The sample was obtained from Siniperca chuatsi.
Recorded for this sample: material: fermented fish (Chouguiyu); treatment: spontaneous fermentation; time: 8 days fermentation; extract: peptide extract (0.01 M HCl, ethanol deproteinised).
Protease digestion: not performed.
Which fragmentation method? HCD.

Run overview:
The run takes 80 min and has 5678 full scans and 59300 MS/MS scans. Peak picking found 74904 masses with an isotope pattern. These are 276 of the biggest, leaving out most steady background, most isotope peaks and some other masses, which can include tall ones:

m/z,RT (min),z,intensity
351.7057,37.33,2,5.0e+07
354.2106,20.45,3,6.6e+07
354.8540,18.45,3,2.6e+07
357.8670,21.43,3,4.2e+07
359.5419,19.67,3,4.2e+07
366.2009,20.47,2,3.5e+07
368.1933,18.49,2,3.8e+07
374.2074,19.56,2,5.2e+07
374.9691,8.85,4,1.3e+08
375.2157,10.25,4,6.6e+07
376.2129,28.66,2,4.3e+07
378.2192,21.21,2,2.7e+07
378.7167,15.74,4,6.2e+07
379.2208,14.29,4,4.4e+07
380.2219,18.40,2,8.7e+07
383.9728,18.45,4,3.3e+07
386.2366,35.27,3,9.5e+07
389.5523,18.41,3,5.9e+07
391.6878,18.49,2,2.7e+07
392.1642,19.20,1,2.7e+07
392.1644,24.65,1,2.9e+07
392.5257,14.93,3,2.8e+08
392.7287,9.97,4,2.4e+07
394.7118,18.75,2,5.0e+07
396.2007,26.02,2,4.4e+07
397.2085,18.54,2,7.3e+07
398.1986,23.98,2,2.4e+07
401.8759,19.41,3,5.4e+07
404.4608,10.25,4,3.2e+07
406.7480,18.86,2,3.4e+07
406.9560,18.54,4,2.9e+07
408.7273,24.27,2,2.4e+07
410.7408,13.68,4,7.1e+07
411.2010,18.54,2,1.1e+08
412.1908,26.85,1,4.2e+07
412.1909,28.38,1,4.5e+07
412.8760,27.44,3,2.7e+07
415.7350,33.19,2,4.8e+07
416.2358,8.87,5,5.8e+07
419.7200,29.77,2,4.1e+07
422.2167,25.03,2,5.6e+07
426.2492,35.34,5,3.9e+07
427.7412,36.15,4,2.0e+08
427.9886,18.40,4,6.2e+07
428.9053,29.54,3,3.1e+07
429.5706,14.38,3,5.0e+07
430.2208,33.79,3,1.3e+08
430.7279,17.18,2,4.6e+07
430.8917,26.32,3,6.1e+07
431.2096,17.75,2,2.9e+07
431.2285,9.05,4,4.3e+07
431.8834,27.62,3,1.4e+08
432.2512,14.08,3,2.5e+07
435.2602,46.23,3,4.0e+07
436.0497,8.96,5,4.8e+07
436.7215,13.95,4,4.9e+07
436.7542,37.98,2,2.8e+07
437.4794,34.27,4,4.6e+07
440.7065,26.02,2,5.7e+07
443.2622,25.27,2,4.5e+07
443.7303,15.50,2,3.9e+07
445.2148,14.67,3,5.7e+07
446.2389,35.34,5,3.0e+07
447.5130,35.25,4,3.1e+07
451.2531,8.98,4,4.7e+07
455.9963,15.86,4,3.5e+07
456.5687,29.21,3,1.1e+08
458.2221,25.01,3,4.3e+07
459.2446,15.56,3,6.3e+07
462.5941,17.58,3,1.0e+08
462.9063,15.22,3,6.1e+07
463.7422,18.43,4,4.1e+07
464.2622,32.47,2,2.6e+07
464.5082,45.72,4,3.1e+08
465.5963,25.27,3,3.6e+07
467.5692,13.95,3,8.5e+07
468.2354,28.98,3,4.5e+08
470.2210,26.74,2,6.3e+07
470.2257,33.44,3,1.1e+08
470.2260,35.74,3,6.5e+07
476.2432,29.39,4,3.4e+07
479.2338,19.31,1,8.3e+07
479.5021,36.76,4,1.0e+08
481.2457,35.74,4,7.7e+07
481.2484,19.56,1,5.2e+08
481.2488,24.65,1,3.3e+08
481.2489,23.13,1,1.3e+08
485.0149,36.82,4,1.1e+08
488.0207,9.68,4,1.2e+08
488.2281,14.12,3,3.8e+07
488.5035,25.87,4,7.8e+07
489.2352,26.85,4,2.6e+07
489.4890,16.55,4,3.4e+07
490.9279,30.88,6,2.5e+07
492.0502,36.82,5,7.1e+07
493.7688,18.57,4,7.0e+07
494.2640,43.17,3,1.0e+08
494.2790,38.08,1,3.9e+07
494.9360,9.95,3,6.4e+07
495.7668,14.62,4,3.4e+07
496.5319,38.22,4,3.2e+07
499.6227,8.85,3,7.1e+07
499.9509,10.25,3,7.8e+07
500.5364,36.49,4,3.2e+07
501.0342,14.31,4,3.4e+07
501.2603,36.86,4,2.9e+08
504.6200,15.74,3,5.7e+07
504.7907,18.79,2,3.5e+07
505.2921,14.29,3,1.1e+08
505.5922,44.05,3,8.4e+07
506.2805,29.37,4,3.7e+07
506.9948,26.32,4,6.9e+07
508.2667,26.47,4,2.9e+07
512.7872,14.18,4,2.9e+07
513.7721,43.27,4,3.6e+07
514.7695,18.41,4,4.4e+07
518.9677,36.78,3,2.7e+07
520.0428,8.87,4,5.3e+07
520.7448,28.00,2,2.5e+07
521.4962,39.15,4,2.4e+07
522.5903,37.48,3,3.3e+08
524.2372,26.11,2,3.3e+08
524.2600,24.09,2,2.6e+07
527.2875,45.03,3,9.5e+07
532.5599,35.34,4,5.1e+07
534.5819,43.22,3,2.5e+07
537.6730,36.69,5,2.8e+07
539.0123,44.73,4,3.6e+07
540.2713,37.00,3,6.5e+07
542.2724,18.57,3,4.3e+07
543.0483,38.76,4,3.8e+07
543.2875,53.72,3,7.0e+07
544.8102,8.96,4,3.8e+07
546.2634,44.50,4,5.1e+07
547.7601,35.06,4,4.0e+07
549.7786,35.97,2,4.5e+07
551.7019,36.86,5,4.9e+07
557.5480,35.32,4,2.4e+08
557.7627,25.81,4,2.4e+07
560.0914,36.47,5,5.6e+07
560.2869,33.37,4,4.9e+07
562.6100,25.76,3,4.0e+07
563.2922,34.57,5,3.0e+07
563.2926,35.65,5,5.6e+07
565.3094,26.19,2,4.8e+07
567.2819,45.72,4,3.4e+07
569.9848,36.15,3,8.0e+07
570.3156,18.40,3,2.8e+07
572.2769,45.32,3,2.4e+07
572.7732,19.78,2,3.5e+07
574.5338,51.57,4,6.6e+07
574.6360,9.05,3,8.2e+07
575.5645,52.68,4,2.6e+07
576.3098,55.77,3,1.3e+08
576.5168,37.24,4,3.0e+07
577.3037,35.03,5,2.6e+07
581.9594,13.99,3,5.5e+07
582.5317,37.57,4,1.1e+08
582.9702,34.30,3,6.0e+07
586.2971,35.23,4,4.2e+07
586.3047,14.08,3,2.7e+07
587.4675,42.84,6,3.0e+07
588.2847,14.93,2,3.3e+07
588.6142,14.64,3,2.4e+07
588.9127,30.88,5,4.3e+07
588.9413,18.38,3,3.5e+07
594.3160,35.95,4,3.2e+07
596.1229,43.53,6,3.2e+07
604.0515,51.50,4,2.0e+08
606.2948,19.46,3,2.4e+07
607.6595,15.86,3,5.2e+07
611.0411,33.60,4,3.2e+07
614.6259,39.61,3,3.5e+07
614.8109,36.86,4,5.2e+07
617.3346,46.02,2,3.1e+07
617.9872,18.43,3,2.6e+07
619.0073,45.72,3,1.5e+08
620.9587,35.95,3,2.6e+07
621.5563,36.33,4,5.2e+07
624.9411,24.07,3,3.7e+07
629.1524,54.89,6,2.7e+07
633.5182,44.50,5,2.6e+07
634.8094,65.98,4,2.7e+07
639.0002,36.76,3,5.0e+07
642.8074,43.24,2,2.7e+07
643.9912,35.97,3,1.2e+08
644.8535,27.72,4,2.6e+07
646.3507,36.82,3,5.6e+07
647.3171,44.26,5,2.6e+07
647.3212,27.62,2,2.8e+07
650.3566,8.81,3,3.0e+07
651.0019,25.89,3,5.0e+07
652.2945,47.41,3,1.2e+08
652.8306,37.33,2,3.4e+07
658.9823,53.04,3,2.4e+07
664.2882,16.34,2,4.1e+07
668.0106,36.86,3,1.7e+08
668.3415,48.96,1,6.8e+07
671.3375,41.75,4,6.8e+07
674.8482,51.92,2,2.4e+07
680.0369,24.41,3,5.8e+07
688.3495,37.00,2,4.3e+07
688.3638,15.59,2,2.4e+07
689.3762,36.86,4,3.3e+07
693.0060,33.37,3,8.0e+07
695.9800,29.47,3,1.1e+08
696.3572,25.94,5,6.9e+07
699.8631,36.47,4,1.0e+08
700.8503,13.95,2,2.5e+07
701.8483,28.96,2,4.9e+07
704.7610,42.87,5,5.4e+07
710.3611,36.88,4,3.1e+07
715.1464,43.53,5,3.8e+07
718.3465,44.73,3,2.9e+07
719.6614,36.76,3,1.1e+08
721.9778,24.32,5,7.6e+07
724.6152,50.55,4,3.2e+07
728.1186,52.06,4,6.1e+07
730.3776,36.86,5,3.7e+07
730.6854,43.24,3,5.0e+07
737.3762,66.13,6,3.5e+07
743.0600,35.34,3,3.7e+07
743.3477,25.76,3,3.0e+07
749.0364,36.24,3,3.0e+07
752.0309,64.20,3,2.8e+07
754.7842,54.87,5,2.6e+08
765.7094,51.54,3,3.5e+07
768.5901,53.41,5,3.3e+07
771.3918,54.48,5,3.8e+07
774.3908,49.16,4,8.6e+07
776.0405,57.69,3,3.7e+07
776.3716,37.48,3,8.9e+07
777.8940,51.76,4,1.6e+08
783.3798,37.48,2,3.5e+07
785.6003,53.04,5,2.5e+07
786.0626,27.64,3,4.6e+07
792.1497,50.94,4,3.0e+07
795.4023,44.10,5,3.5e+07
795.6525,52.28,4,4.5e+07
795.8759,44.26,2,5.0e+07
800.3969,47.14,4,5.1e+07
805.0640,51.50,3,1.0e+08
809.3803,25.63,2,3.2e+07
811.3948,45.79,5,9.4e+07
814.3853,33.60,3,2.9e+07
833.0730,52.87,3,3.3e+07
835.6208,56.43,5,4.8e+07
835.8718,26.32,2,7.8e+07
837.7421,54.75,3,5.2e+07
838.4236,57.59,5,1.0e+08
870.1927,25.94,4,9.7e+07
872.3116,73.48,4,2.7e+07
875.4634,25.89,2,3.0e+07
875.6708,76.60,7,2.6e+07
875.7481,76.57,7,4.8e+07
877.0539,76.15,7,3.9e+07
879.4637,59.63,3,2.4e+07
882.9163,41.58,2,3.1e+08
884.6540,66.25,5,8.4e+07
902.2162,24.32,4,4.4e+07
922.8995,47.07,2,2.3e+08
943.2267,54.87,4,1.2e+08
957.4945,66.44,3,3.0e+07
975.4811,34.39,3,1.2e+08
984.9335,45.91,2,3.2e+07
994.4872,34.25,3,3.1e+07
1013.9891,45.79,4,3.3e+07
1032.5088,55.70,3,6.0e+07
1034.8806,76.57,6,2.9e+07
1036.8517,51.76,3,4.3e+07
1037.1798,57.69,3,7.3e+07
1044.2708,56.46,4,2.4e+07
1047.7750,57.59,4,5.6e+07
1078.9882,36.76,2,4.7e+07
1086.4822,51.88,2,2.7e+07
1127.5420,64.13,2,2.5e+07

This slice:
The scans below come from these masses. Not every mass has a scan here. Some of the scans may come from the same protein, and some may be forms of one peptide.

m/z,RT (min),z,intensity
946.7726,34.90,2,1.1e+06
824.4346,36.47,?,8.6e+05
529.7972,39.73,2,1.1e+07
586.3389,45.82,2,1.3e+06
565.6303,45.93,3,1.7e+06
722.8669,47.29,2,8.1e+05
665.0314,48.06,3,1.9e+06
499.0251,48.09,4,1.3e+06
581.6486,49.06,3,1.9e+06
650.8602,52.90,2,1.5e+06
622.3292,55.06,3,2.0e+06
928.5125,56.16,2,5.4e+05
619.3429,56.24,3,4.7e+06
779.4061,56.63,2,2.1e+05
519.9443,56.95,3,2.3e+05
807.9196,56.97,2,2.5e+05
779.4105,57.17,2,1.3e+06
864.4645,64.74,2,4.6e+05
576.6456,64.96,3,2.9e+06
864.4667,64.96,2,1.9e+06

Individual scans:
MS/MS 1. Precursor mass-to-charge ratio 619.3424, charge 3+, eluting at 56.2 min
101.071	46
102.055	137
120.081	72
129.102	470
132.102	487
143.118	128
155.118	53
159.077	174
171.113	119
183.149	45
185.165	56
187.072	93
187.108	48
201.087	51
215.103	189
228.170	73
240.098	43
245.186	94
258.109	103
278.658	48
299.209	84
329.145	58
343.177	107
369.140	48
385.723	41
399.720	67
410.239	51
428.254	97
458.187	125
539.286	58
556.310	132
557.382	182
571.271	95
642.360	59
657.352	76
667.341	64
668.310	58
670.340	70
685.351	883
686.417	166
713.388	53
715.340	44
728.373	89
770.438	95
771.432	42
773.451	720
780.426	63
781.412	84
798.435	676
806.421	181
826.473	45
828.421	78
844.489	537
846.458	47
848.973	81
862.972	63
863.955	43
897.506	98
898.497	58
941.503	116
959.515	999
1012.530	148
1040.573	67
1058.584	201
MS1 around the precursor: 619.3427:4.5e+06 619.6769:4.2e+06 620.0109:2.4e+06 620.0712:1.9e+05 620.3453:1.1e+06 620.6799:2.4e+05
Putative peptide: KVAEQELVDASERVGLL
Chance of being right: 99%
Other candidates: nothing close
Protein: Fast skeletal muscle myosin heavy chain isoform 3 (G0YU50, Siniperca chuatsi)
Peak annotations: 132.10 (y(1)) | 245.19 (y(2)) | 557.38 (y(5)) | 686.42 (y(6)) | 773.45 (y(7)) | 844.49 (y(8)) | 959.52 (y(9)) | 1058.58 (y(10)) | 228.17 (b(2)) | 299.21 (b(3)) | 428.25 (b(4)) | 556.31 (b(5)) | 278.66 (b(5)^2+) | 685.35 (b(6)) | 343.18 (b(6)^2+) | 798.44 (b(7)) | 399.72 (b(7)^2+) | 897.51 (b(8)) | 1012.53 (b(9)) | 728.37 (b(13)^2+) | 806.42 (b(15)^2+) | 826.47 (y(8)-H2O) | 941.50 (y(9)-H2O) | 1040.57 (y(10)-H2O) | 410.24 (b(4)-H2O) | 539.29 (b(5)-NH3) | 667.34 (b(6)-H2O) | 780.43 (b(7)-H2O) | 781.41 (b(7)-NH3) | 657.35 (a(6)) | 770.44 (a(7)) | 143.12 (internal VA-CO) | 159.08 (internal AS) | 171.11 (internal VA) | 187.07 (internal DA) | 187.11 (internal VD-CO) | 201.09 (internal AE) | 215.10 (internal VD) | 240.10 (internal EQ-H2O) | 258.11 (internal EQ) | 329.15 (internal AEQ) | 458.19 (internal AEQE) | 101.07 (imm. Q) | 102.06 (imm. E)

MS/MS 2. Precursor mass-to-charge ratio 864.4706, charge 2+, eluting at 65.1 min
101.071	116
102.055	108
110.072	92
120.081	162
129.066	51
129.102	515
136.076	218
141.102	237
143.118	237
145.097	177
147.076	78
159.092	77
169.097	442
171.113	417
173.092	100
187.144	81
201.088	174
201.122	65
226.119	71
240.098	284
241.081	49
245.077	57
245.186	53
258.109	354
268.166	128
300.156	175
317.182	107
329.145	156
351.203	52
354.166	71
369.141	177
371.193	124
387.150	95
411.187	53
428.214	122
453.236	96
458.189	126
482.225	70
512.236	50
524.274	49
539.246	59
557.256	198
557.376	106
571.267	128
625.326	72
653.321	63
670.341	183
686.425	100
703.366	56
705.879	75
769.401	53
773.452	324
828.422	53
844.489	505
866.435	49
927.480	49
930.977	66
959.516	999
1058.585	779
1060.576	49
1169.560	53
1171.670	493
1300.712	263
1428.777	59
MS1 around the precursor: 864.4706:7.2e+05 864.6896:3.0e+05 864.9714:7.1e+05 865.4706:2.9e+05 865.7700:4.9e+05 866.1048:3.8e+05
Against scan 1, this peptide measures about 128.08 Da lighter. The peaks in common include that scan's y(2), y(5), y(6), y(7), y(8), y(9) and y(10). Moved by the same mass: that scan's b(7) to 670.34 (b(6) here).
Putative peptide: VAEQELVDASERVGLL
Chance of being right: 90%
Other candidates: nothing close
Protein: Fast skeletal muscle myosin heavy chain isoform 3 (G0YU50, Siniperca chuatsi)
Peak annotations: 245.19 (y(2)) | 557.38 (y(5)) | 686.43 (y(6)) | 773.45 (y(7)) | 844.49 (y(8)) | 959.52 (y(9)) | 1058.59 (y(10)) | 1171.67 (y(11)) | 1300.71 (y(12)) | 1428.78 (y(13)) | 171.11 (b(2)) | 300.16 (b(3)) | 428.21 (b(4)) | 557.26 (b(5)) | 670.34 (b(6)) | 705.88 (y(13)-H2O^2+) | 411.19 (b(4)-NH3) | 539.25 (b(5)-H2O) | 653.32 (b(6)-NH3) | 143.12 (a(2)) | 173.09 (internal AE-CO) | 201.09 (internal AE) | 240.10 (internal EQ-H2O) | 258.11 (internal EQ) | 329.15 (internal AEQ) | 369.14 (internal EQE-H2O) | 371.19 (internal QEL) | 387.15 (internal EQE) | 458.19 (internal AEQE) | 101.07 (imm. Q) | 102.06 (imm. E)

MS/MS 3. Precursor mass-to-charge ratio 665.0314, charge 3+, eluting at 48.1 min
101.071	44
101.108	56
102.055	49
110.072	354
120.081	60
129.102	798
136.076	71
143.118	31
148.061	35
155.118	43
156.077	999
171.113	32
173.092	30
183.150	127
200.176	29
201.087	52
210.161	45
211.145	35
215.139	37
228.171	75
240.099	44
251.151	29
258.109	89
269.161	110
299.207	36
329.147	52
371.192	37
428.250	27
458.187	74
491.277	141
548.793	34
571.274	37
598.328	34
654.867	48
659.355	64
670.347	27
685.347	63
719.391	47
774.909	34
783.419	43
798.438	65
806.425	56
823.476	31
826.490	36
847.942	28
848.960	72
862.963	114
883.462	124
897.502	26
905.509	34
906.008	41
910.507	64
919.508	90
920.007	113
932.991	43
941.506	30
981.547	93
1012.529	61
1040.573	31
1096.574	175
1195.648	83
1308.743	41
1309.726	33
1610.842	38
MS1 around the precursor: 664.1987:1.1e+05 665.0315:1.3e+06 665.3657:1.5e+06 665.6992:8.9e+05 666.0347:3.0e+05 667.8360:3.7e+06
Relative to scan 1, the neutral mass is about 137.07 Da heavier. Shared peaks include scan 1's b(2), b(3), b(4), b(6), b(7), b(8), b(9) and b(15)^2+. Shifted by that mass: that scan's y(1) to 269.16 (y(2) here), y(6) to 823.48 (y(7) here), y(7) to 910.51 (y(8) here), y(8) to 981.55 (y(9) here), y(9) to 1096.57 (y(10) here).
Putative peptide: KVAEQELVDASERVGLLH
Chance of being right: 99%
Other candidates: nothing close
Protein: Fast skeletal muscle myosin heavy chain isoform 3 (G0YU50, Siniperca chuatsi)
Peak annotations: 156.08 (y(1)) | 269.16 (y(2)) | 823.48 (y(7)) | 910.51 (y(8)) | 981.55 (y(9)) | 491.28 (y(9)^2+) | 1096.57 (y(10)) | 548.79 (y(10)^2+) | 1195.65 (y(11)) | 598.33 (y(11)^2+) | 1308.74 (y(12)) | 654.87 (y(12)^2+) | 719.39 (y(13)^2+) | 783.42 (y(14)^2+) | 847.94 (y(15)^2+) | 883.46 (y(16)^2+) | 932.99 (y(17)^2+) | 228.17 (b(2)) | 299.21 (b(3)) | 428.25 (b(4)) | 685.35 (b(6)) | 798.44 (b(7)) | 897.50 (b(8)) | 1012.53 (b(9)) | 806.43 (b(15)^2+) | 862.96 (b(16)^2+) | 919.51 (b(17)^2+) | 251.15 (y(2)-H2O) | 774.91 (y(14)-NH3^2+) | 210.16 (b(2)-H2O) | 211.15 (b(2)-NH3) | 101.11 (a(1)) | 200.18 (a(2)) | 659.36 (precursor-NH3^3+) | 143.12 (internal VA-CO) | 171.11 (internal VA) | 173.09 (internal AE-CO) | 201.09 (internal AE) | 240.10 (internal EQ-H2O) | 258.11 (internal EQ) | 329.15 (internal AEQ) | 371.19 (internal QEL) | 458.19 (internal AEQE) | 101.07 (imm. Q) | 102.06 (imm. E) | 110.07 (imm. H) | 920.01 (b(17)^2+ isotope)

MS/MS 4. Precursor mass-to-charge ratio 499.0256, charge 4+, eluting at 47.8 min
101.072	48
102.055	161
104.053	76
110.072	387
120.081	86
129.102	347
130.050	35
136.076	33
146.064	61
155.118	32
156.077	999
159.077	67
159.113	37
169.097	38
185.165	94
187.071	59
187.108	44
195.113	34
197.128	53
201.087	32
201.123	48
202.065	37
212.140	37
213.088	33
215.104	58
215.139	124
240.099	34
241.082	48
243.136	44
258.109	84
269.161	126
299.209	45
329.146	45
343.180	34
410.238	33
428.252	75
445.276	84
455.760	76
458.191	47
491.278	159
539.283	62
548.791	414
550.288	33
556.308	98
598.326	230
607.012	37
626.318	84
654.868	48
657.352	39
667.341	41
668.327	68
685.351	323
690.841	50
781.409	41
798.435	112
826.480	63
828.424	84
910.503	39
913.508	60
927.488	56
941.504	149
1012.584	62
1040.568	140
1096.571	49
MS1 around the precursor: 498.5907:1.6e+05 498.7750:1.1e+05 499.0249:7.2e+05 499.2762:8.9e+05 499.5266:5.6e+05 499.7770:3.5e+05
The same neutral mass as scan 3, in a different charge state and at about the same time. Recurring here: scan 3's y(1), y(2), y(8), y(9)^2+, y(10), y(10)^2+, y(11)^2+ and y(12)^2+.
Putative peptide: KVAEQELVDASERVGLLH
Chance of being right: 99%
Other candidates: nothing close
Protein: Fast skeletal muscle myosin heavy chain isoform 3 (G0YU50, Siniperca chuatsi)
Peak annotations: 156.08 (y(1)) | 269.16 (y(2)) | 910.50 (y(8)) | 455.76 (y(8)^2+) | 491.28 (y(9)^2+) | 1096.57 (y(10)) | 548.79 (y(10)^2+) | 598.33 (y(11)^2+) | 654.87 (y(12)^2+) | 299.21 (b(3)) | 428.25 (b(4)) | 556.31 (b(5)) | 685.35 (b(6)) | 343.18 (b(6)^2+) | 798.44 (b(7)) | 410.24 (b(4)-H2O) | 539.28 (b(5)-NH3) | 667.34 (b(6)-H2O) | 668.33 (b(6)-NH3) | 781.41 (b(7)-NH3) | 657.35 (a(6)) | 159.08 (internal AS) | 187.07 (internal DA) | 187.11 (internal VD-CO) | 201.09 (internal AE) | 215.10 (internal VD) | 215.14 (internal EL-CO) | 240.10 (internal EQ-H2O) | 243.14 (internal EL) | 258.11 (internal EQ) | 329.15 (internal AEQ) | 458.19 (internal AEQE) | 101.07 (imm. Q) | 102.06 (imm. E) | 110.07 (imm. H)

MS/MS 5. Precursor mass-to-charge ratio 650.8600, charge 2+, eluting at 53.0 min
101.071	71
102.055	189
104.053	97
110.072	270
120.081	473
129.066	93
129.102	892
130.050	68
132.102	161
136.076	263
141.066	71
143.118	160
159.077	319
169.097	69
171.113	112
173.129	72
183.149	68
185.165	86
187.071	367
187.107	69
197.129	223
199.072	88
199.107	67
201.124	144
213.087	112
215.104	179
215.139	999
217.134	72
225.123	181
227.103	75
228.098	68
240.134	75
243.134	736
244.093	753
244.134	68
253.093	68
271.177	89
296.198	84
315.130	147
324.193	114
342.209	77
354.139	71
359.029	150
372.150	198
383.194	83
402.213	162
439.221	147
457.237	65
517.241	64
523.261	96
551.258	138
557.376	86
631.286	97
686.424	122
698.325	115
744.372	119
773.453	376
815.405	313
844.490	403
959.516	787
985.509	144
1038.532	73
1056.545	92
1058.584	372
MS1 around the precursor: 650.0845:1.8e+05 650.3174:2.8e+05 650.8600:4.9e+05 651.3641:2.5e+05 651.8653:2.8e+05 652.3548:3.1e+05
Against scan 2, the neutral mass is about 427.22 Da lighter. The peaks in common include scan 2's y(5), y(6), y(7), y(8), y(9) and y(10).
Putative peptide: ELVDASERVGLL
Chance of being right: 99%
Other candidates: nothing close
Protein: Fast skeletal muscle myosin heavy chain isoform 3 (G0YU50, Siniperca chuatsi)
Peak annotations: 132.10 (y(1)) | 557.38 (y(5)) | 686.42 (y(6)) | 773.45 (y(7)) | 844.49 (y(8)) | 959.52 (y(9)) | 1058.58 (y(10)) | 243.13 (b(2)) | 225.12 (b(2)-H2O) | 324.19 (b(3)-H2O) | 439.22 (b(4)-H2O) | 1038.53 (b(10)-H2O) | 102.06 (a(1)) | 215.14 (a(2))

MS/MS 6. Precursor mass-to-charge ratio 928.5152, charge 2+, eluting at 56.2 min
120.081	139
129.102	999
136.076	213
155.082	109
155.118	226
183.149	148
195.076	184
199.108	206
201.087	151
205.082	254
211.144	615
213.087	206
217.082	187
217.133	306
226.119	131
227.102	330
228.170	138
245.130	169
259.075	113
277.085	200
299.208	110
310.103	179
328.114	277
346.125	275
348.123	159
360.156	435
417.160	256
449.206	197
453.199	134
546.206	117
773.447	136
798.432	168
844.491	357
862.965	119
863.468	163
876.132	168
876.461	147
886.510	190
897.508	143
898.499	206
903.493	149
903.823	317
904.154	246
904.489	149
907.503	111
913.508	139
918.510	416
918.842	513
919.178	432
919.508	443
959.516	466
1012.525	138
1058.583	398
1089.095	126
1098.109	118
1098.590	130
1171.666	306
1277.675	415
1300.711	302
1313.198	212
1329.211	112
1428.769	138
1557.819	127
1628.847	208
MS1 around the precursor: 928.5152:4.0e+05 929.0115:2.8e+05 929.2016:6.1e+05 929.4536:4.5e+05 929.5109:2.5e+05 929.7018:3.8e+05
Same neutral mass as scan 1, at another charge and at about the same time. Recurring here: that scan's b(3), b(7), b(8), b(9), y(7), y(8), y(9) and y(10).
Putative peptide: KVAEQELVDASERVGLL
Chance of being right: 99%
Other candidates: nothing close
Protein: Fast skeletal muscle myosin heavy chain isoform 3 (G0YU50, Siniperca chuatsi)
Peak annotations: 773.45 (y(7)) | 844.49 (y(8)) | 959.52 (y(9)) | 1058.58 (y(10)) | 1171.67 (y(11)) | 1300.71 (y(12)) | 1428.77 (y(13)) | 1557.82 (y(14)) | 1628.85 (y(15)) | 228.17 (b(2)) | 299.21 (b(3)) | 798.43 (b(7)) | 897.51 (b(8)) | 1012.53 (b(9)) | 862.97 (b(16)^2+) | 211.14 (b(2)-NH3) | 919.51 (precursor-H2O^2+) | 863.47 (b(16)^2+ isotope)

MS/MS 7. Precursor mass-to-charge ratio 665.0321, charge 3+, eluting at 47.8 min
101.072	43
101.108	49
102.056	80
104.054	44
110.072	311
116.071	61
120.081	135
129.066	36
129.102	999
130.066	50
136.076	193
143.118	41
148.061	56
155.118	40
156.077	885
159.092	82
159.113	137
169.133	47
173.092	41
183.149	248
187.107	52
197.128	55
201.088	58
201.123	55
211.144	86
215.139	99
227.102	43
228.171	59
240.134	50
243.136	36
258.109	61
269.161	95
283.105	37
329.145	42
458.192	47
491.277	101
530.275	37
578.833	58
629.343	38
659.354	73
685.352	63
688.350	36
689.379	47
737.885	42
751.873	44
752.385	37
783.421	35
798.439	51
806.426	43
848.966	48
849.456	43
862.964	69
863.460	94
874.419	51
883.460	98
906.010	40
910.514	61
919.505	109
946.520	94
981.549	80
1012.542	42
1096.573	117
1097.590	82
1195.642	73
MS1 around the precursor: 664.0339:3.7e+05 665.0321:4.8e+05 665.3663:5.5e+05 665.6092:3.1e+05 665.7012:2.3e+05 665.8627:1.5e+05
The same neutral mass as scan 4, at another charge and at about the same time. The peaks in common include scan 4's b(6), b(7), y(1), y(2), y(8), y(9)^2+ and y(10).
Putative peptide: KVAEQELVDASERVGLLH
Chance of being right: 99%
Other candidates: nothing close
Protein: Fast skeletal muscle myosin heavy chain isoform 3 (G0YU50, Siniperca chuatsi)
Peak annotations: 156.08 (y(1)) | 269.16 (y(2)) | 910.51 (y(8)) | 981.55 (y(9)) | 491.28 (y(9)^2+) | 1096.57 (y(10)) | 1195.64 (y(11)) | 783.42 (y(14)^2+) | 883.46 (y(16)^2+) | 228.17 (b(2)) | 685.35 (b(6)) | 798.44 (b(7)) | 1012.54 (b(9)) | 806.43 (b(15)^2+) | 862.96 (b(16)^2+) | 919.51 (b(17)^2+) | 211.14 (b(2)-NH3) | 101.11 (a(1)) | 659.35 (precursor-NH3^3+) | 329.15 (internal AEQ) | 101.07 (imm. Q) | 102.06 (imm. E) | 110.07 (imm. H) | 863.46 (b(16)^2+ isotope)

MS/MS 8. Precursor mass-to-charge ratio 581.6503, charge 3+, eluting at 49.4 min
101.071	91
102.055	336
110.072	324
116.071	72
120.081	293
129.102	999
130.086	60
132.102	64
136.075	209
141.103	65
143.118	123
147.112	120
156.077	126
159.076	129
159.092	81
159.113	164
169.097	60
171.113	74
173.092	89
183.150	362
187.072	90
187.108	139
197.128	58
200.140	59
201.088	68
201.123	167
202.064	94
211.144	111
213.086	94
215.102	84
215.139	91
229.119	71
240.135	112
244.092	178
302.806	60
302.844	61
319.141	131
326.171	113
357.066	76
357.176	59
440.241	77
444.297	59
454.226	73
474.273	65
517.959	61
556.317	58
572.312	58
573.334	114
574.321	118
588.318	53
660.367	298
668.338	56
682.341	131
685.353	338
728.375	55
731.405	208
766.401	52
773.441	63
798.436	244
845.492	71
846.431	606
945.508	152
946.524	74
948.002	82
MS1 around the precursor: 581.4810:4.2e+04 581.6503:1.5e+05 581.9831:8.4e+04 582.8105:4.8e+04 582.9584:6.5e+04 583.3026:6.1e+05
Compared with scan 1, the neutral mass is about 113.08 Da lighter. Shared peaks include scan 1's b(6), b(7), b(13)^2+ and y(1). Shifted by that mass: scan 1's y(5) to 444.30 (y(4) here), y(6) to 573.33 (y(5) here), y(7) to 660.37 (y(6) here), y(8) to 731.41 (y(7) here), y(9) to 846.43 (y(8) here).
Putative peptide: KVAEQELVDASERVGL
Chance of being right: 99%
Other candidates: nothing close
Protein: Fast skeletal muscle myosin heavy chain isoform 3 (G0YU50, Siniperca chuatsi)
Peak annotations: 132.10 (y(1)) | 444.30 (y(4)) | 573.33 (y(5)) | 660.37 (y(6)) | 731.41 (y(7)) | 846.43 (y(8)) | 945.51 (y(9)) | 685.35 (b(6)) | 798.44 (b(7)) | 728.38 (b(13)^2+) | 171.11 (y(2)-H2O) | 211.14 (b(2)-NH3) | 141.10 (b(3)-H2O^2+) | 101.07 (imm. Q) | 102.06 (imm. E)

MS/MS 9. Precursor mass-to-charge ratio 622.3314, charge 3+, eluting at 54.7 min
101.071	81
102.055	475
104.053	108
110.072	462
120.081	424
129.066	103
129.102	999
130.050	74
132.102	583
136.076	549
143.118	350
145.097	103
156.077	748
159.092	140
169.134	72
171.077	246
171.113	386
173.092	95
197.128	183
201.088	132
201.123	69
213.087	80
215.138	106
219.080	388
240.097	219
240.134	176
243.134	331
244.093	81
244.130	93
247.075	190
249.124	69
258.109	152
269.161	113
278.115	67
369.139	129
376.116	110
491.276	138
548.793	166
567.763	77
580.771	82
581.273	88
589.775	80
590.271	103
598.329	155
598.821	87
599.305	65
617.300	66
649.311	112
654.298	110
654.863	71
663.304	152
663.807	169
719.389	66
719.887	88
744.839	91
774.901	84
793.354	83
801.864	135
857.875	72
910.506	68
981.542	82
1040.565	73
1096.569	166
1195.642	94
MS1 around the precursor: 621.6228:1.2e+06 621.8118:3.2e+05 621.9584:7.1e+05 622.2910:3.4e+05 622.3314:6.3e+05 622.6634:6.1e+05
Compared with scan 3, the neutral mass is about 128.10 Da lighter. Recurring here: that scan's y(9), y(9)^2+, y(10), y(10)^2+, y(11), y(11)^2+, y(12)^2+ and y(13)^2+. Moved by the same mass: that scan's b(3) to 171.11 (b(2) here).
Putative peptide: VAEQELVDASERVGLLH
Chance of being right: 99%
Other candidates: nothing close
Protein: Fast skeletal muscle myosin heavy chain isoform 3 (G0YU50, Siniperca chuatsi)
Peak annotations: 156.08 (y(1)) | 269.16 (y(2)) | 910.51 (y(8)) | 981.54 (y(9)) | 491.28 (y(9)^2+) | 1096.57 (y(10)) | 548.79 (y(10)^2+) | 1195.64 (y(11)) | 598.33 (y(11)^2+) | 654.86 (y(12)^2+) | 719.39 (y(13)^2+) | 171.11 (b(2)) | 774.90 (y(14)-NH3^2+) | 143.12 (a(2)) | 101.07 (imm. Q) | 102.06 (imm. E) | 110.07 (imm. H) | 719.89 (y(13)^2+ isotope)

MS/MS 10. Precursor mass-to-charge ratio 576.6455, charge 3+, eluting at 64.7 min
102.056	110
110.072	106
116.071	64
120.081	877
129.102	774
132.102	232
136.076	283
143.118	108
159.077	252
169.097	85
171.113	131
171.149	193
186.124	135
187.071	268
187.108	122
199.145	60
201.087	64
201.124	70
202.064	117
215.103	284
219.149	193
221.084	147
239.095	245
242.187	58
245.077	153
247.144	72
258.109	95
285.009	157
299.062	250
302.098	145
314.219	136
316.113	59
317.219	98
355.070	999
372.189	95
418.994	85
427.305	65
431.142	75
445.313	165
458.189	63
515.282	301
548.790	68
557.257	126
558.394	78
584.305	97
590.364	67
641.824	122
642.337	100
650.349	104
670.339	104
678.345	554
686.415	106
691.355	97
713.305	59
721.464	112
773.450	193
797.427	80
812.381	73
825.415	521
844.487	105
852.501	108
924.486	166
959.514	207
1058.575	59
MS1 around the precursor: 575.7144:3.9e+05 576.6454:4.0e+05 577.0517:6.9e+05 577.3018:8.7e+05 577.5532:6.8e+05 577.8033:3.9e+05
Same neutral mass as scan 2, in a different charge state and at about the same time. Shared peaks include scan 2's b(2), b(5), b(6), y(6), y(7), y(8), y(9) and y(10).
Putative peptide: VAEQELVDASERVGLL
Chance of being right: 90%
Other candidates: nothing close
Protein: Fast skeletal muscle myosin heavy chain isoform 3 (G0YU50, Siniperca chuatsi)
Peak annotations: 132.10 (y(1)) | 686.42 (y(6)) | 773.45 (y(7)) | 844.49 (y(8)) | 959.51 (y(9)) | 1058.58 (y(10)) | 171.11 (b(2)) | 557.26 (b(5)) | 670.34 (b(6)) | 642.34 (y(12)-NH3^2+) | 143.12 (a(2)) | 102.06 (imm. E)

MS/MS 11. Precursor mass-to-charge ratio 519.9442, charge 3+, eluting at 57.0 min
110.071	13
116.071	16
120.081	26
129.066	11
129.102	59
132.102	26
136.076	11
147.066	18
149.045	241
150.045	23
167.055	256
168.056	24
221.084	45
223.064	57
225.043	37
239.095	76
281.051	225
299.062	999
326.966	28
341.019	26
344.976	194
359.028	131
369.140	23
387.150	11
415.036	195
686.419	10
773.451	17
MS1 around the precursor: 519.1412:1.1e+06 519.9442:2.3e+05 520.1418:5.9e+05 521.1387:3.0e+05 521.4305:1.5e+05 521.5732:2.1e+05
Against scan 10, this peptide measures about 170.10 Da lighter. Shared peaks include scan 10's y(1), y(6) and y(7). Moved by the same mass: that scan's b(5) to 387.15 (b(3) here).
Putative peptide: EQELVDASERVGLL
Chance of being right: 90%
Other candidates: nothing close
Protein: Fast skeletal muscle myosin heavy chain isoform 3 (G0YU50, Siniperca chuatsi)
Peak annotations: 132.10 (y(1)) | 686.42 (y(6)) | 773.45 (y(7)) | 387.15 (b(3)) | 369.14 (b(3)-H2O)

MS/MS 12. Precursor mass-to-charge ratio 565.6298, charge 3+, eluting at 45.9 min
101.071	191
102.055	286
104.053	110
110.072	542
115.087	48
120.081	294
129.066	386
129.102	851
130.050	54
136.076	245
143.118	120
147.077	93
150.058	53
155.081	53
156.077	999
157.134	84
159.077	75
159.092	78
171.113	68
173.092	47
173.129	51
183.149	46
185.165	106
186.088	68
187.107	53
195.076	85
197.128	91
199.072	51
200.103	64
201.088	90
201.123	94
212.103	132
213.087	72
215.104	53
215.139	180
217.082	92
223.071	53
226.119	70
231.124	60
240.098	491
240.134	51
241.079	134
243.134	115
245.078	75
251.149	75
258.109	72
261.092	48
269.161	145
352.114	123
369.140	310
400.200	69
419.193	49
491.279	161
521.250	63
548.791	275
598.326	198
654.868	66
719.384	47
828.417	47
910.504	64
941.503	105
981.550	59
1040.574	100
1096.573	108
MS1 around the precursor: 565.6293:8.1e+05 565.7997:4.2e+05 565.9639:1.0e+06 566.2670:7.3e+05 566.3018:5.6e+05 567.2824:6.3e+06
Relative to scan 9, this peptide measures about 170.10 Da lighter. Shared peaks include that scan's y(8), y(9), y(9)^2+, y(10), y(10)^2+, y(11)^2+, y(12)^2+ and y(13)^2+.
Putative peptide: EQELVDASERVGLLH
Chance of being right: 99%
Other candidates: nothing close
Protein: Fast skeletal muscle myosin heavy chain isoform 3 (G0YU50, Siniperca chuatsi)
Peak annotations: 156.08 (y(1)) | 269.16 (y(2)) | 910.50 (y(8)) | 981.55 (y(9)) | 491.28 (y(9)^2+) | 1096.57 (y(10)) | 548.79 (y(10)^2+) | 598.33 (y(11)^2+) | 654.87 (y(12)^2+) | 719.38 (y(13)^2+) | 258.11 (b(2)) | 251.15 (y(2)-H2O) | 240.10 (b(2)-H2O) | 241.08 (b(2)-NH3) | 369.14 (b(3)-H2O) | 102.06 (a(1)) | 143.12 (internal GL-CO) | 159.08 (internal AS) | 171.11 (internal GL) | 187.11 (internal VD-CO) | 199.07 (internal SE-H2O) | 215.10 (internal VD) | 215.14 (internal EL-CO) | 217.08 (internal SE) | 243.13 (internal EL) | 101.07 (imm. Q) | 110.07 (imm. H)

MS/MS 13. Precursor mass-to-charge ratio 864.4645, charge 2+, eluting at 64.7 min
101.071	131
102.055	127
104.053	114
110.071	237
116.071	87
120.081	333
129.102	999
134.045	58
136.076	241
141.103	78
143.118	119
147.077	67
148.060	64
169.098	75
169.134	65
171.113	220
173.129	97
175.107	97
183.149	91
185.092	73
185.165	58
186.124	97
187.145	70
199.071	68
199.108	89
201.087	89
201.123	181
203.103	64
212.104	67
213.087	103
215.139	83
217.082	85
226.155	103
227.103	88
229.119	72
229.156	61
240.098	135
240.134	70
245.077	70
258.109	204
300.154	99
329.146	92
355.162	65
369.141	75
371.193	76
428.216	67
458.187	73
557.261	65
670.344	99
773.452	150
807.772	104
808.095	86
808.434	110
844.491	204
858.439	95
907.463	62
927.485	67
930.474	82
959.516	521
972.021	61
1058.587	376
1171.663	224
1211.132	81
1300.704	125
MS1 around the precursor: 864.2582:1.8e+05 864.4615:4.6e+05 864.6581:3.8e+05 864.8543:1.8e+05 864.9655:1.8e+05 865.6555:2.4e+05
Same neutral mass as scan 10, in a different charge state and at about the same time. Shared peaks include that scan's b(2), b(5), b(6), y(7), y(8), y(9) and y(10).
Putative peptide: VAEQELVDASERVGLL
Chance of being right: 99%
Other candidates: nothing close
Protein: Fast skeletal muscle myosin heavy chain isoform 3 (G0YU50, Siniperca chuatsi)
Peak annotations: 773.45 (y(7)) | 844.49 (y(8)) | 959.52 (y(9)) | 1058.59 (y(10)) | 1171.66 (y(11)) | 1300.70 (y(12)) | 171.11 (b(2)) | 300.15 (b(3)) | 428.22 (b(4)) | 557.26 (b(5)) | 670.34 (b(6)) | 143.12 (a(2)) | 329.15 (internal AEQ) | 371.19 (internal QEL) | 458.19 (internal AEQE) | 101.07 (imm. Q) | 102.06 (imm. E)

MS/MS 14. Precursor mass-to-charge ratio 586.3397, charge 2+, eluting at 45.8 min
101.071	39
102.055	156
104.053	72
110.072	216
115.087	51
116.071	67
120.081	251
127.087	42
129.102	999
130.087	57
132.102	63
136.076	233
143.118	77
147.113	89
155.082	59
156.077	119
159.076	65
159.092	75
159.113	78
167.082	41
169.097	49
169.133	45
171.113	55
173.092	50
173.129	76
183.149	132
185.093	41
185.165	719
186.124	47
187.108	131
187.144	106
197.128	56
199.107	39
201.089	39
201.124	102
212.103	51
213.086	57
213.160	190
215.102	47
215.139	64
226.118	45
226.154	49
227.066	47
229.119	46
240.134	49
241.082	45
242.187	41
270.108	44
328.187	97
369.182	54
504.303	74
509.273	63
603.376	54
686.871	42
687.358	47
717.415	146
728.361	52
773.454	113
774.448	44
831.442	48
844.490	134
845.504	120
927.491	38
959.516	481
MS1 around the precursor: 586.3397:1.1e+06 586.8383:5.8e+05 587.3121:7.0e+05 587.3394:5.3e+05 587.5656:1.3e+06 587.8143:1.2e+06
Relative to scan 5, this peptide measures about 129.04 Da lighter. Shared peaks include scan 5's y(1), y(7), y(8) and y(9).
Putative peptide: LVDASERVGLL
Chance of being right: 99%
Other candidates: nothing close
Protein: Fast skeletal muscle myosin heavy chain isoform 3 (G0YU50, Siniperca chuatsi)
Peak annotations: 132.10 (y(1)) | 773.45 (y(7)) | 844.49 (y(8)) | 959.52 (y(9)) | 213.16 (b(2)) | 328.19 (b(3)) | 927.49 (b(9)) | 185.17 (a(2)) | 102.06 (imm. E)

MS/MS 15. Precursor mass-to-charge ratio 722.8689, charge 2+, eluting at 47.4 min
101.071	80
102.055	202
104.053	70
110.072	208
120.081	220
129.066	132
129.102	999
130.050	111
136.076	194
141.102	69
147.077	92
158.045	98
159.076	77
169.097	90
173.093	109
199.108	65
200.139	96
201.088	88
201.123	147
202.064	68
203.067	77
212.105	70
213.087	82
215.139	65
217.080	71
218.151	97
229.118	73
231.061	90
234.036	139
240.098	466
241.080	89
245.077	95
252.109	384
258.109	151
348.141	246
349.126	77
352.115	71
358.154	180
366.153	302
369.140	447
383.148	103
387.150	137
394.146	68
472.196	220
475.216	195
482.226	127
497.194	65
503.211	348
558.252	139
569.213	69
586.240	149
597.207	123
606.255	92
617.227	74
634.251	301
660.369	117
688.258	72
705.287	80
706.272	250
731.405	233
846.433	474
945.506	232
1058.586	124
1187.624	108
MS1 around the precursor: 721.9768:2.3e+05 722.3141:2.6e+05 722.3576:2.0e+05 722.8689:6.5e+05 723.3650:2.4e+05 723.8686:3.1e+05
Against scan 12, the neutral mass is about 250.14 Da lighter. Shared peaks include that scan's b(2). Shifted by that mass: scan 12's y(8) to 660.37 (y(6) here), y(9) to 731.41 (y(7) here), y(10) to 846.43 (y(8) here).
Putative peptide: EQELVDASERVGL
Chance of being right: 99%
Other candidates: nothing close
Protein: Fast skeletal muscle myosin heavy chain isoform 3 (G0YU50, Siniperca chuatsi)
Peak annotations: 660.37 (y(6)) | 731.41 (y(7)) | 846.43 (y(8)) | 945.51 (y(9)) | 1058.59 (y(10)) | 1187.62 (y(11)) | 258.11 (b(2)) | 387.15 (b(3)) | 240.10 (b(2)-H2O) | 241.08 (b(2)-NH3) | 369.14 (b(3)-H2O) | 482.23 (b(4)-H2O) | 102.06 (a(1)) | 101.07 (imm. Q)

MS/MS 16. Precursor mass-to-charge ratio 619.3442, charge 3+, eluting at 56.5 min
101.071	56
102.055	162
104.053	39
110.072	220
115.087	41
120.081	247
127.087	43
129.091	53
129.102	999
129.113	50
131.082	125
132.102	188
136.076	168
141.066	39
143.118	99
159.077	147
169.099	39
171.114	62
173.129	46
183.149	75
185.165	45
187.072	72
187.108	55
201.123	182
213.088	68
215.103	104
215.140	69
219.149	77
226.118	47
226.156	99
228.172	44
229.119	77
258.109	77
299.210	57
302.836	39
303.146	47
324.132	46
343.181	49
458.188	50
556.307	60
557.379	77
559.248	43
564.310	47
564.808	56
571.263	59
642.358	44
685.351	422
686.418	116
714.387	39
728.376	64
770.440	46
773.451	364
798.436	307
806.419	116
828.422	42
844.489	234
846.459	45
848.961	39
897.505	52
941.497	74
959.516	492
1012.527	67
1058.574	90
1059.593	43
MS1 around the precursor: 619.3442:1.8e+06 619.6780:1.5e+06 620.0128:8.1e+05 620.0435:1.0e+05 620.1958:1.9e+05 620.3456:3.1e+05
The same neutral mass as scan 6, at another charge and at about the same time. Shared peaks include that scan's b(3), b(7), b(8), b(9), y(7), y(8), y(9) and y(10).
Putative peptide: KVAEQELVDASERVGLL
Chance of being right: 99%
Other candidates: nothing close
Protein: Fast skeletal muscle myosin heavy chain isoform 3 (G0YU50, Siniperca chuatsi)
Peak annotations: 132.10 (y(1)) | 557.38 (y(5)) | 686.42 (y(6)) | 773.45 (y(7)) | 844.49 (y(8)) | 959.52 (y(9)) | 1058.57 (y(10)) | 228.17 (b(2)) | 299.21 (b(3)) | 556.31 (b(5)) | 685.35 (b(6)) | 343.18 (b(6)^2+) | 798.44 (b(7)) | 897.51 (b(8)) | 1012.53 (b(9)) | 728.38 (b(13)^2+) | 806.42 (b(15)^2+) | 941.50 (y(9)-H2O) | 770.44 (a(7)) | 131.08 (internal AS-CO) | 141.07 (internal AS-H2O) | 143.12 (internal VA-CO) | 159.08 (internal AS) | 171.11 (internal VA) | 187.07 (internal DA) | 187.11 (internal VD-CO) | 215.10 (internal VD) | 258.11 (internal EQ) | 458.19 (internal AEQE) | 101.07 (imm. Q) | 102.06 (imm. E) | 129.11 (imm. R)

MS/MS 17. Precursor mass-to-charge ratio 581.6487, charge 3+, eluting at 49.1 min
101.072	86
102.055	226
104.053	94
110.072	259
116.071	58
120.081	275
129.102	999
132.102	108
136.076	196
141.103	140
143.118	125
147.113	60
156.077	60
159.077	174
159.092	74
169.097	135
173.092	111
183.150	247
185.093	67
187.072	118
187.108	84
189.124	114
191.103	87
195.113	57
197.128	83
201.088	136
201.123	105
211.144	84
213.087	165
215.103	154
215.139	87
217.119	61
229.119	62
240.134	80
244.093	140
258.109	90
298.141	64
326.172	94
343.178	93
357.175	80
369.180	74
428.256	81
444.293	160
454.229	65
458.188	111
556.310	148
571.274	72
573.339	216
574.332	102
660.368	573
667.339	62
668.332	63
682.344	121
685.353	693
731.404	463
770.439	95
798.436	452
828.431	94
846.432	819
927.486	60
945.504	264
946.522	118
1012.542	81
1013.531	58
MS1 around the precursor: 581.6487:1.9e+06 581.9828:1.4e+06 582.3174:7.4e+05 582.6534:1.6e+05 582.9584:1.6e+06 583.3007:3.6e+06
Same precursor as scan 8 and at about the same time. The peaks in common include scan 8's b(7), y(1), y(4), y(5), y(6), y(7), y(8) and y(9).
Putative peptide: KVAEQELVDASERVGL
Chance of being right: 99%
Other candidates: nothing close
Protein: Fast skeletal muscle myosin heavy chain isoform 3 (G0YU50, Siniperca chuatsi)
Peak annotations: 132.10 (y(1)) | 189.12 (y(2)) | 444.29 (y(4)) | 573.34 (y(5)) | 660.37 (y(6)) | 731.40 (y(7)) | 846.43 (y(8)) | 945.50 (y(9)) | 556.31 (b(5)) | 685.35 (b(6)) | 343.18 (b(6)^2+) | 798.44 (b(7)) | 1012.54 (b(9)) | 927.49 (y(9)-H2O) | 211.14 (b(2)-NH3) | 141.10 (b(3)-H2O^2+) | 667.34 (b(6)-H2O) | 668.33 (b(6)-NH3) | 770.44 (a(7)) | 159.08 (internal AS) | 173.09 (internal AE-CO) | 187.07 (internal DA) | 187.11 (internal VD-CO) | 201.09 (internal AE) | 215.10 (internal VD) | 258.11 (internal EQ) | 458.19 (internal AEQE) | 101.07 (imm. Q) | 102.06 (imm. E)

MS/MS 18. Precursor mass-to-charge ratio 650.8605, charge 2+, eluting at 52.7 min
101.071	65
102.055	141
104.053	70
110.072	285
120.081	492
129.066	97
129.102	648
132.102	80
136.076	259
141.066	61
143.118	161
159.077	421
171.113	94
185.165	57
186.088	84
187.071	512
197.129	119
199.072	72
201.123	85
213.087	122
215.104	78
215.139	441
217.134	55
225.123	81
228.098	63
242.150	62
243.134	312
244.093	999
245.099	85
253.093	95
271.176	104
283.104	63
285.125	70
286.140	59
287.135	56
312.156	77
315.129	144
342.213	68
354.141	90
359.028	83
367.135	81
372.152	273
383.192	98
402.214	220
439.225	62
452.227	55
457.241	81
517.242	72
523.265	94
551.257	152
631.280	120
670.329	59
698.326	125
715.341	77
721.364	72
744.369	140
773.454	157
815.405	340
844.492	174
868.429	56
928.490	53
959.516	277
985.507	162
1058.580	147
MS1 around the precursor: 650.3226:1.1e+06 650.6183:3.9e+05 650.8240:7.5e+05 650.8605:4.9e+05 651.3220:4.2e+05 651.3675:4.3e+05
The same precursor as scan 5 and at about the same time. The peaks in common include scan 5's b(2), y(1), y(7), y(8), y(9) and y(10).
Putative peptide: ELVDASERVGLL
Chance of being right: 90%
Other candidates: nothing close
Protein: Fast skeletal muscle myosin heavy chain isoform 3 (G0YU50, Siniperca chuatsi)
Peak annotations: 132.10 (y(1)) | 773.45 (y(7)) | 844.49 (y(8)) | 959.52 (y(9)) | 1058.58 (y(10)) | 243.13 (b(2)) | 225.12 (b(2)-H2O) | 439.23 (b(4)-H2O) | 102.06 (a(1)) | 215.14 (a(2))

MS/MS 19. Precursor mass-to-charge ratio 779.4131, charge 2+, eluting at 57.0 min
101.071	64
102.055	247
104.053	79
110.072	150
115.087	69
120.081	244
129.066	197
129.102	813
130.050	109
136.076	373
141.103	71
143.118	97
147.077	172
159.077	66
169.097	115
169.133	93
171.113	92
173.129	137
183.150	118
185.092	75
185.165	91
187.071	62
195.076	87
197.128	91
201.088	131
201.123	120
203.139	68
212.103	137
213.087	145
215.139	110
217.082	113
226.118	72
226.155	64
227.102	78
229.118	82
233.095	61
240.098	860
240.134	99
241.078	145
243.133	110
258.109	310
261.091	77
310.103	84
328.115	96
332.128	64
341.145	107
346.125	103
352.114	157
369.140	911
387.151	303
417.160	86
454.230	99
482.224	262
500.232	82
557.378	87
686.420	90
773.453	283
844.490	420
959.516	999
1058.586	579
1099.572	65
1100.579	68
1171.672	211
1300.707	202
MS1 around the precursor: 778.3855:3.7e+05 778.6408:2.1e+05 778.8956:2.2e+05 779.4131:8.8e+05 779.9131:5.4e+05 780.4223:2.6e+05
The same neutral mass as scan 11, at another charge and at about the same time. The peaks in common include that scan's b(3), y(6) and y(7).
Putative peptide: EQELVDASERVGLL
Chance of being right: 99%
Other candidates: nothing close
Protein: Fast skeletal muscle myosin heavy chain isoform 3 (G0YU50, Siniperca chuatsi)
Peak annotations: 557.38 (y(5)) | 686.42 (y(6)) | 773.45 (y(7)) | 844.49 (y(8)) | 959.52 (y(9)) | 1058.59 (y(10)) | 1171.67 (y(11)) | 1300.71 (y(12)) | 258.11 (b(2)) | 387.15 (b(3)) | 500.23 (b(4)) | 240.10 (b(2)-H2O) | 369.14 (b(3)-H2O) | 482.22 (b(4)-H2O) | 102.06 (a(1)) | 143.12 (internal GL-CO) | 159.08 (internal AS) | 171.11 (internal GL) | 187.07 (internal DA) | 215.14 (internal EL-CO) | 217.08 (internal SE) | 243.13 (internal EL) | 101.07 (imm. Q)

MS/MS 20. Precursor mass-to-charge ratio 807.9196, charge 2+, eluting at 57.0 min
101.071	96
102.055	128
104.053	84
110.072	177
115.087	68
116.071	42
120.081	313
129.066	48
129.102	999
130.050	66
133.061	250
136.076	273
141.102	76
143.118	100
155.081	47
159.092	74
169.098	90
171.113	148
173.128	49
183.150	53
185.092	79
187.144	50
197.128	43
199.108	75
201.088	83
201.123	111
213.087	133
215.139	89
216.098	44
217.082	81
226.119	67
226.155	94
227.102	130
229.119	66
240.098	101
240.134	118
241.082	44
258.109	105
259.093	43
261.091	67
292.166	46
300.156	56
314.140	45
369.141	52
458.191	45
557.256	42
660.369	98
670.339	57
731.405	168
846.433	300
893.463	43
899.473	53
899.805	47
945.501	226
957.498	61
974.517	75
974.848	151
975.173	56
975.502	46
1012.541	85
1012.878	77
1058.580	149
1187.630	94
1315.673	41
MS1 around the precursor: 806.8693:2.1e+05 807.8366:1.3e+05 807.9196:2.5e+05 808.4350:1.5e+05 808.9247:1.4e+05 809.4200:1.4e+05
Relative to scan 13, this peptide measures about 113.09 Da lighter. Recurring here: that scan's b(2), b(3), b(5) and b(6). Shifted by that mass: scan 13's y(7) to 660.37 (y(6) here), y(8) to 731.41 (y(7) here), y(9) to 846.43 (y(8) here), y(10) to 945.50 (y(9) here), y(11) to 1058.58 (y(10) here).
Putative peptide: VAEQELVDASERVGL
Chance of being right: 99%
Other candidates: nothing close
Protein: Fast skeletal muscle myosin heavy chain isoform 3 (G0YU50, Siniperca chuatsi)
Peak annotations: 660.37 (y(6)) | 731.41 (y(7)) | 846.43 (y(8)) | 945.50 (y(9)) | 1058.58 (y(10)) | 1187.63 (y(11)) | 171.11 (b(2)) | 300.16 (b(3)) | 557.26 (b(5)) | 670.34 (b(6)) | 143.12 (a(2)) | 458.19 (internal AEQE) | 101.07 (imm. Q) | 102.06 (imm. E)

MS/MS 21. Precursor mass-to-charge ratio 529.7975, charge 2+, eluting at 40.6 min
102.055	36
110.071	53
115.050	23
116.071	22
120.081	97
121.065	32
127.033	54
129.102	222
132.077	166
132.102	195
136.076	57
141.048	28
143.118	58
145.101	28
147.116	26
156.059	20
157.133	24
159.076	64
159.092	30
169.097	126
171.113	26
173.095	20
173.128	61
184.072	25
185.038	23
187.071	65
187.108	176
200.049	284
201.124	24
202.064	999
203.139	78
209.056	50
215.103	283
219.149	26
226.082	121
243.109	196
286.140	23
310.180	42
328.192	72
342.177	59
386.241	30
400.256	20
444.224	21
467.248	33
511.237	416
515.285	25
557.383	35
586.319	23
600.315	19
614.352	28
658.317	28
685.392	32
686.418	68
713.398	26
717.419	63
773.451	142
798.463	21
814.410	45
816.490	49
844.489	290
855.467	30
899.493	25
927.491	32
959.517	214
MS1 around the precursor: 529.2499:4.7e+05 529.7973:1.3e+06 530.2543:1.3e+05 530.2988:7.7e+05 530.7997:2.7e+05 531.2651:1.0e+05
Against scan 14, this peptide measures about 113.08 Da lighter. Shared peaks include that scan's y(1), y(7), y(8) and y(9). Shifted by that mass: that scan's b(3) to 215.10 (b(2) here), b(9) to 814.41 (b(8) here).
Putative peptide: VDASERVGLL
Chance of being right: 99%
Other candidates: nothing close
Protein: Fast skeletal muscle myosin heavy chain isoform 3 (G0YU50, Siniperca chuatsi)
Peak annotations: 132.10 (y(1)) | 557.38 (y(5)) | 686.42 (y(6)) | 773.45 (y(7)) | 844.49 (y(8)) | 959.52 (y(9)) | 215.10 (b(2)) | 286.14 (b(3)) | 658.32 (b(6)) | 814.41 (b(8)) | 927.49 (b(9)) | 187.11 (a(2)) | 899.49 (a(9)) | 444.22 (internal ASER) | 102.06 (imm. E)

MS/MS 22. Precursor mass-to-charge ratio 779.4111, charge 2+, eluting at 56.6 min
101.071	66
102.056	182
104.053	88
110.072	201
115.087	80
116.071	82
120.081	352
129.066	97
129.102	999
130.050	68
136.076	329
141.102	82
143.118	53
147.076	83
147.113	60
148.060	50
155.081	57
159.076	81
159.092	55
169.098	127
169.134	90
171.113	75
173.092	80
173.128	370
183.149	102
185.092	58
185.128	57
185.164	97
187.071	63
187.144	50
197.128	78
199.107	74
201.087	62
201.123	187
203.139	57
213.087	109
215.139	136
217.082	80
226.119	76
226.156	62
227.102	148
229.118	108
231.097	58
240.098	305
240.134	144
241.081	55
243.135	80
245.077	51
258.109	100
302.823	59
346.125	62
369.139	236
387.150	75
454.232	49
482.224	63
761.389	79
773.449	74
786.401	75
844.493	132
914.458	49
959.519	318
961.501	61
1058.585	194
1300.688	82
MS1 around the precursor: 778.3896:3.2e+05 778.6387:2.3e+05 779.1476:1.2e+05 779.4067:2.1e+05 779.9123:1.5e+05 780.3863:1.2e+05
Same precursor as scan 19 and at about the same time. The peaks in common include that scan's b(2), b(3), y(7), y(8), y(9), y(10) and y(12).
Putative peptide: EQELVDASERVGLL
Chance of being right: 90%
Other candidates: nothing close
Protein: Fast skeletal muscle myosin heavy chain isoform 3 (G0YU50, Siniperca chuatsi)
Peak annotations: 773.45 (y(7)) | 844.49 (y(8)) | 959.52 (y(9)) | 1058.59 (y(10)) | 1300.69 (y(12)) | 258.11 (b(2)) | 387.15 (b(3)) | 240.10 (b(2)-H2O) | 241.08 (b(2)-NH3) | 369.14 (b(3)-H2O) | 482.22 (b(4)-H2O) | 102.06 (a(1)) | 101.07 (imm. Q)

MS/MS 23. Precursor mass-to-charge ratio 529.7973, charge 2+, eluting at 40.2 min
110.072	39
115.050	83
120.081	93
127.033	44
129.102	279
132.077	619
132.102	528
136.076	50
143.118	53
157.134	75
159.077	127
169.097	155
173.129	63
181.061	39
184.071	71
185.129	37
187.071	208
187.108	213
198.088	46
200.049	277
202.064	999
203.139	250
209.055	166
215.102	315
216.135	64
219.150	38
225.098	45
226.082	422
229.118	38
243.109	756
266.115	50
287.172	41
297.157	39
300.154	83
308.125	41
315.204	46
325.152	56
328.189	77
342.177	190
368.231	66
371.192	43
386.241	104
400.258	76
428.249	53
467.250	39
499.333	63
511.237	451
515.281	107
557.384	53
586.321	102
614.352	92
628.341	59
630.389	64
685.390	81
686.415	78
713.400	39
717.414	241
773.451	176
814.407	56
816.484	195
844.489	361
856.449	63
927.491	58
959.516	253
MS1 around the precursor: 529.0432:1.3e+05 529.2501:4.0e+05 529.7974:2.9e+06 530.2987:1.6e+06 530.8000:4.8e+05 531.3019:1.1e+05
Same precursor as scan 21 and at about the same time. The peaks in common include that scan's b(8), b(9), y(1), y(5), y(6), y(7), y(8) and y(9).
Putative peptide: VDASERVGLL
Chance of being right: 99%
Other candidates: nothing close
Protein: Fast skeletal muscle myosin heavy chain isoform 3 (G0YU50, Siniperca chuatsi)
Peak annotations: 132.10 (y(1)) | 557.38 (y(5)) | 686.42 (y(6)) | 773.45 (y(7)) | 844.49 (y(8)) | 959.52 (y(9)) | 215.10 (b(2)) | 814.41 (b(8)) | 927.49 (b(9)) | 187.11 (a(2))

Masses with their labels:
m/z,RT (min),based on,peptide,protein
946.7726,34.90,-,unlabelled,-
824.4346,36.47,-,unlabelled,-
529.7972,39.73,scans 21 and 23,VDASERVGLL,Fast skeletal muscle myosin heavy chain isoform 3 (G0YU50)
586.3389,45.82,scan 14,LVDASERVGLL,Fast skeletal muscle myosin heavy chain isoform 3 (G0YU50)
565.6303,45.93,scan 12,EQELVDASERVGLLH,Fast skeletal muscle myosin heavy chain isoform 3 (G0YU50)
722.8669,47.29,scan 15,EQELVDASERVGL,Fast skeletal muscle myosin heavy chain isoform 3 (G0YU50)
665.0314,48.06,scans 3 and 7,KVAEQELVDASERVGLLH,Fast skeletal muscle myosin heavy chain isoform 3 (G0YU50)
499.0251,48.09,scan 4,KVAEQELVDASERVGLLH,Fast skeletal muscle myosin heavy chain isoform 3 (G0YU50)
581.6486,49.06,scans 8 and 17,KVAEQELVDASERVGL,Fast skeletal muscle myosin heavy chain isoform 3 (G0YU50)
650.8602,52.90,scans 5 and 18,ELVDASERVGLL,Fast skeletal muscle myosin heavy chain isoform 3 (G0YU50)
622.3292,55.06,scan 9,VAEQELVDASERVGLLH,Fast skeletal muscle myosin heavy chain isoform 3 (G0YU50)
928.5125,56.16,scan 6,KVAEQELVDASERVGLL,Fast skeletal muscle myosin heavy chain isoform 3 (G0YU50)
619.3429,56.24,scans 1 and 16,KVAEQELVDASERVGLL,Fast skeletal muscle myosin heavy chain isoform 3 (G0YU50)
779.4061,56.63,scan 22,EQELVDASERVGLL,Fast skeletal muscle myosin heavy chain isoform 3 (G0YU50)
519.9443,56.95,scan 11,EQELVDASERVGLL,Fast skeletal muscle myosin heavy chain isoform 3 (G0YU50)
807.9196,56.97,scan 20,VAEQELVDASERVGL,Fast skeletal muscle myosin heavy chain isoform 3 (G0YU50)
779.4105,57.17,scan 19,EQELVDASERVGLL,Fast skeletal muscle myosin heavy chain isoform 3 (G0YU50)
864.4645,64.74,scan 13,VAEQELVDASERVGLL,Fast skeletal muscle myosin heavy chain isoform 3 (G0YU50)
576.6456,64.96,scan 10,VAEQELVDASERVGLL,Fast skeletal muscle myosin heavy chain isoform 3 (G0YU50)
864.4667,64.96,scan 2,VAEQELVDASERVGLL,Fast skeletal muscle myosin heavy chain isoform 3 (G0YU50)

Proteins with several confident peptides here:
- Scans 1, 2, 3, 4, 5, 6, 7, 8, 9, 10, 11, 12, 13, 14, 15, 16, 17, 18, 19, 20, 21, 22 and 23: 12 peptides of Fast skeletal muscle myosin heavy chain isoform 3 (G0YU50, Siniperca chuatsi). These scans cover residues 1703-1720 of its 1937 residues.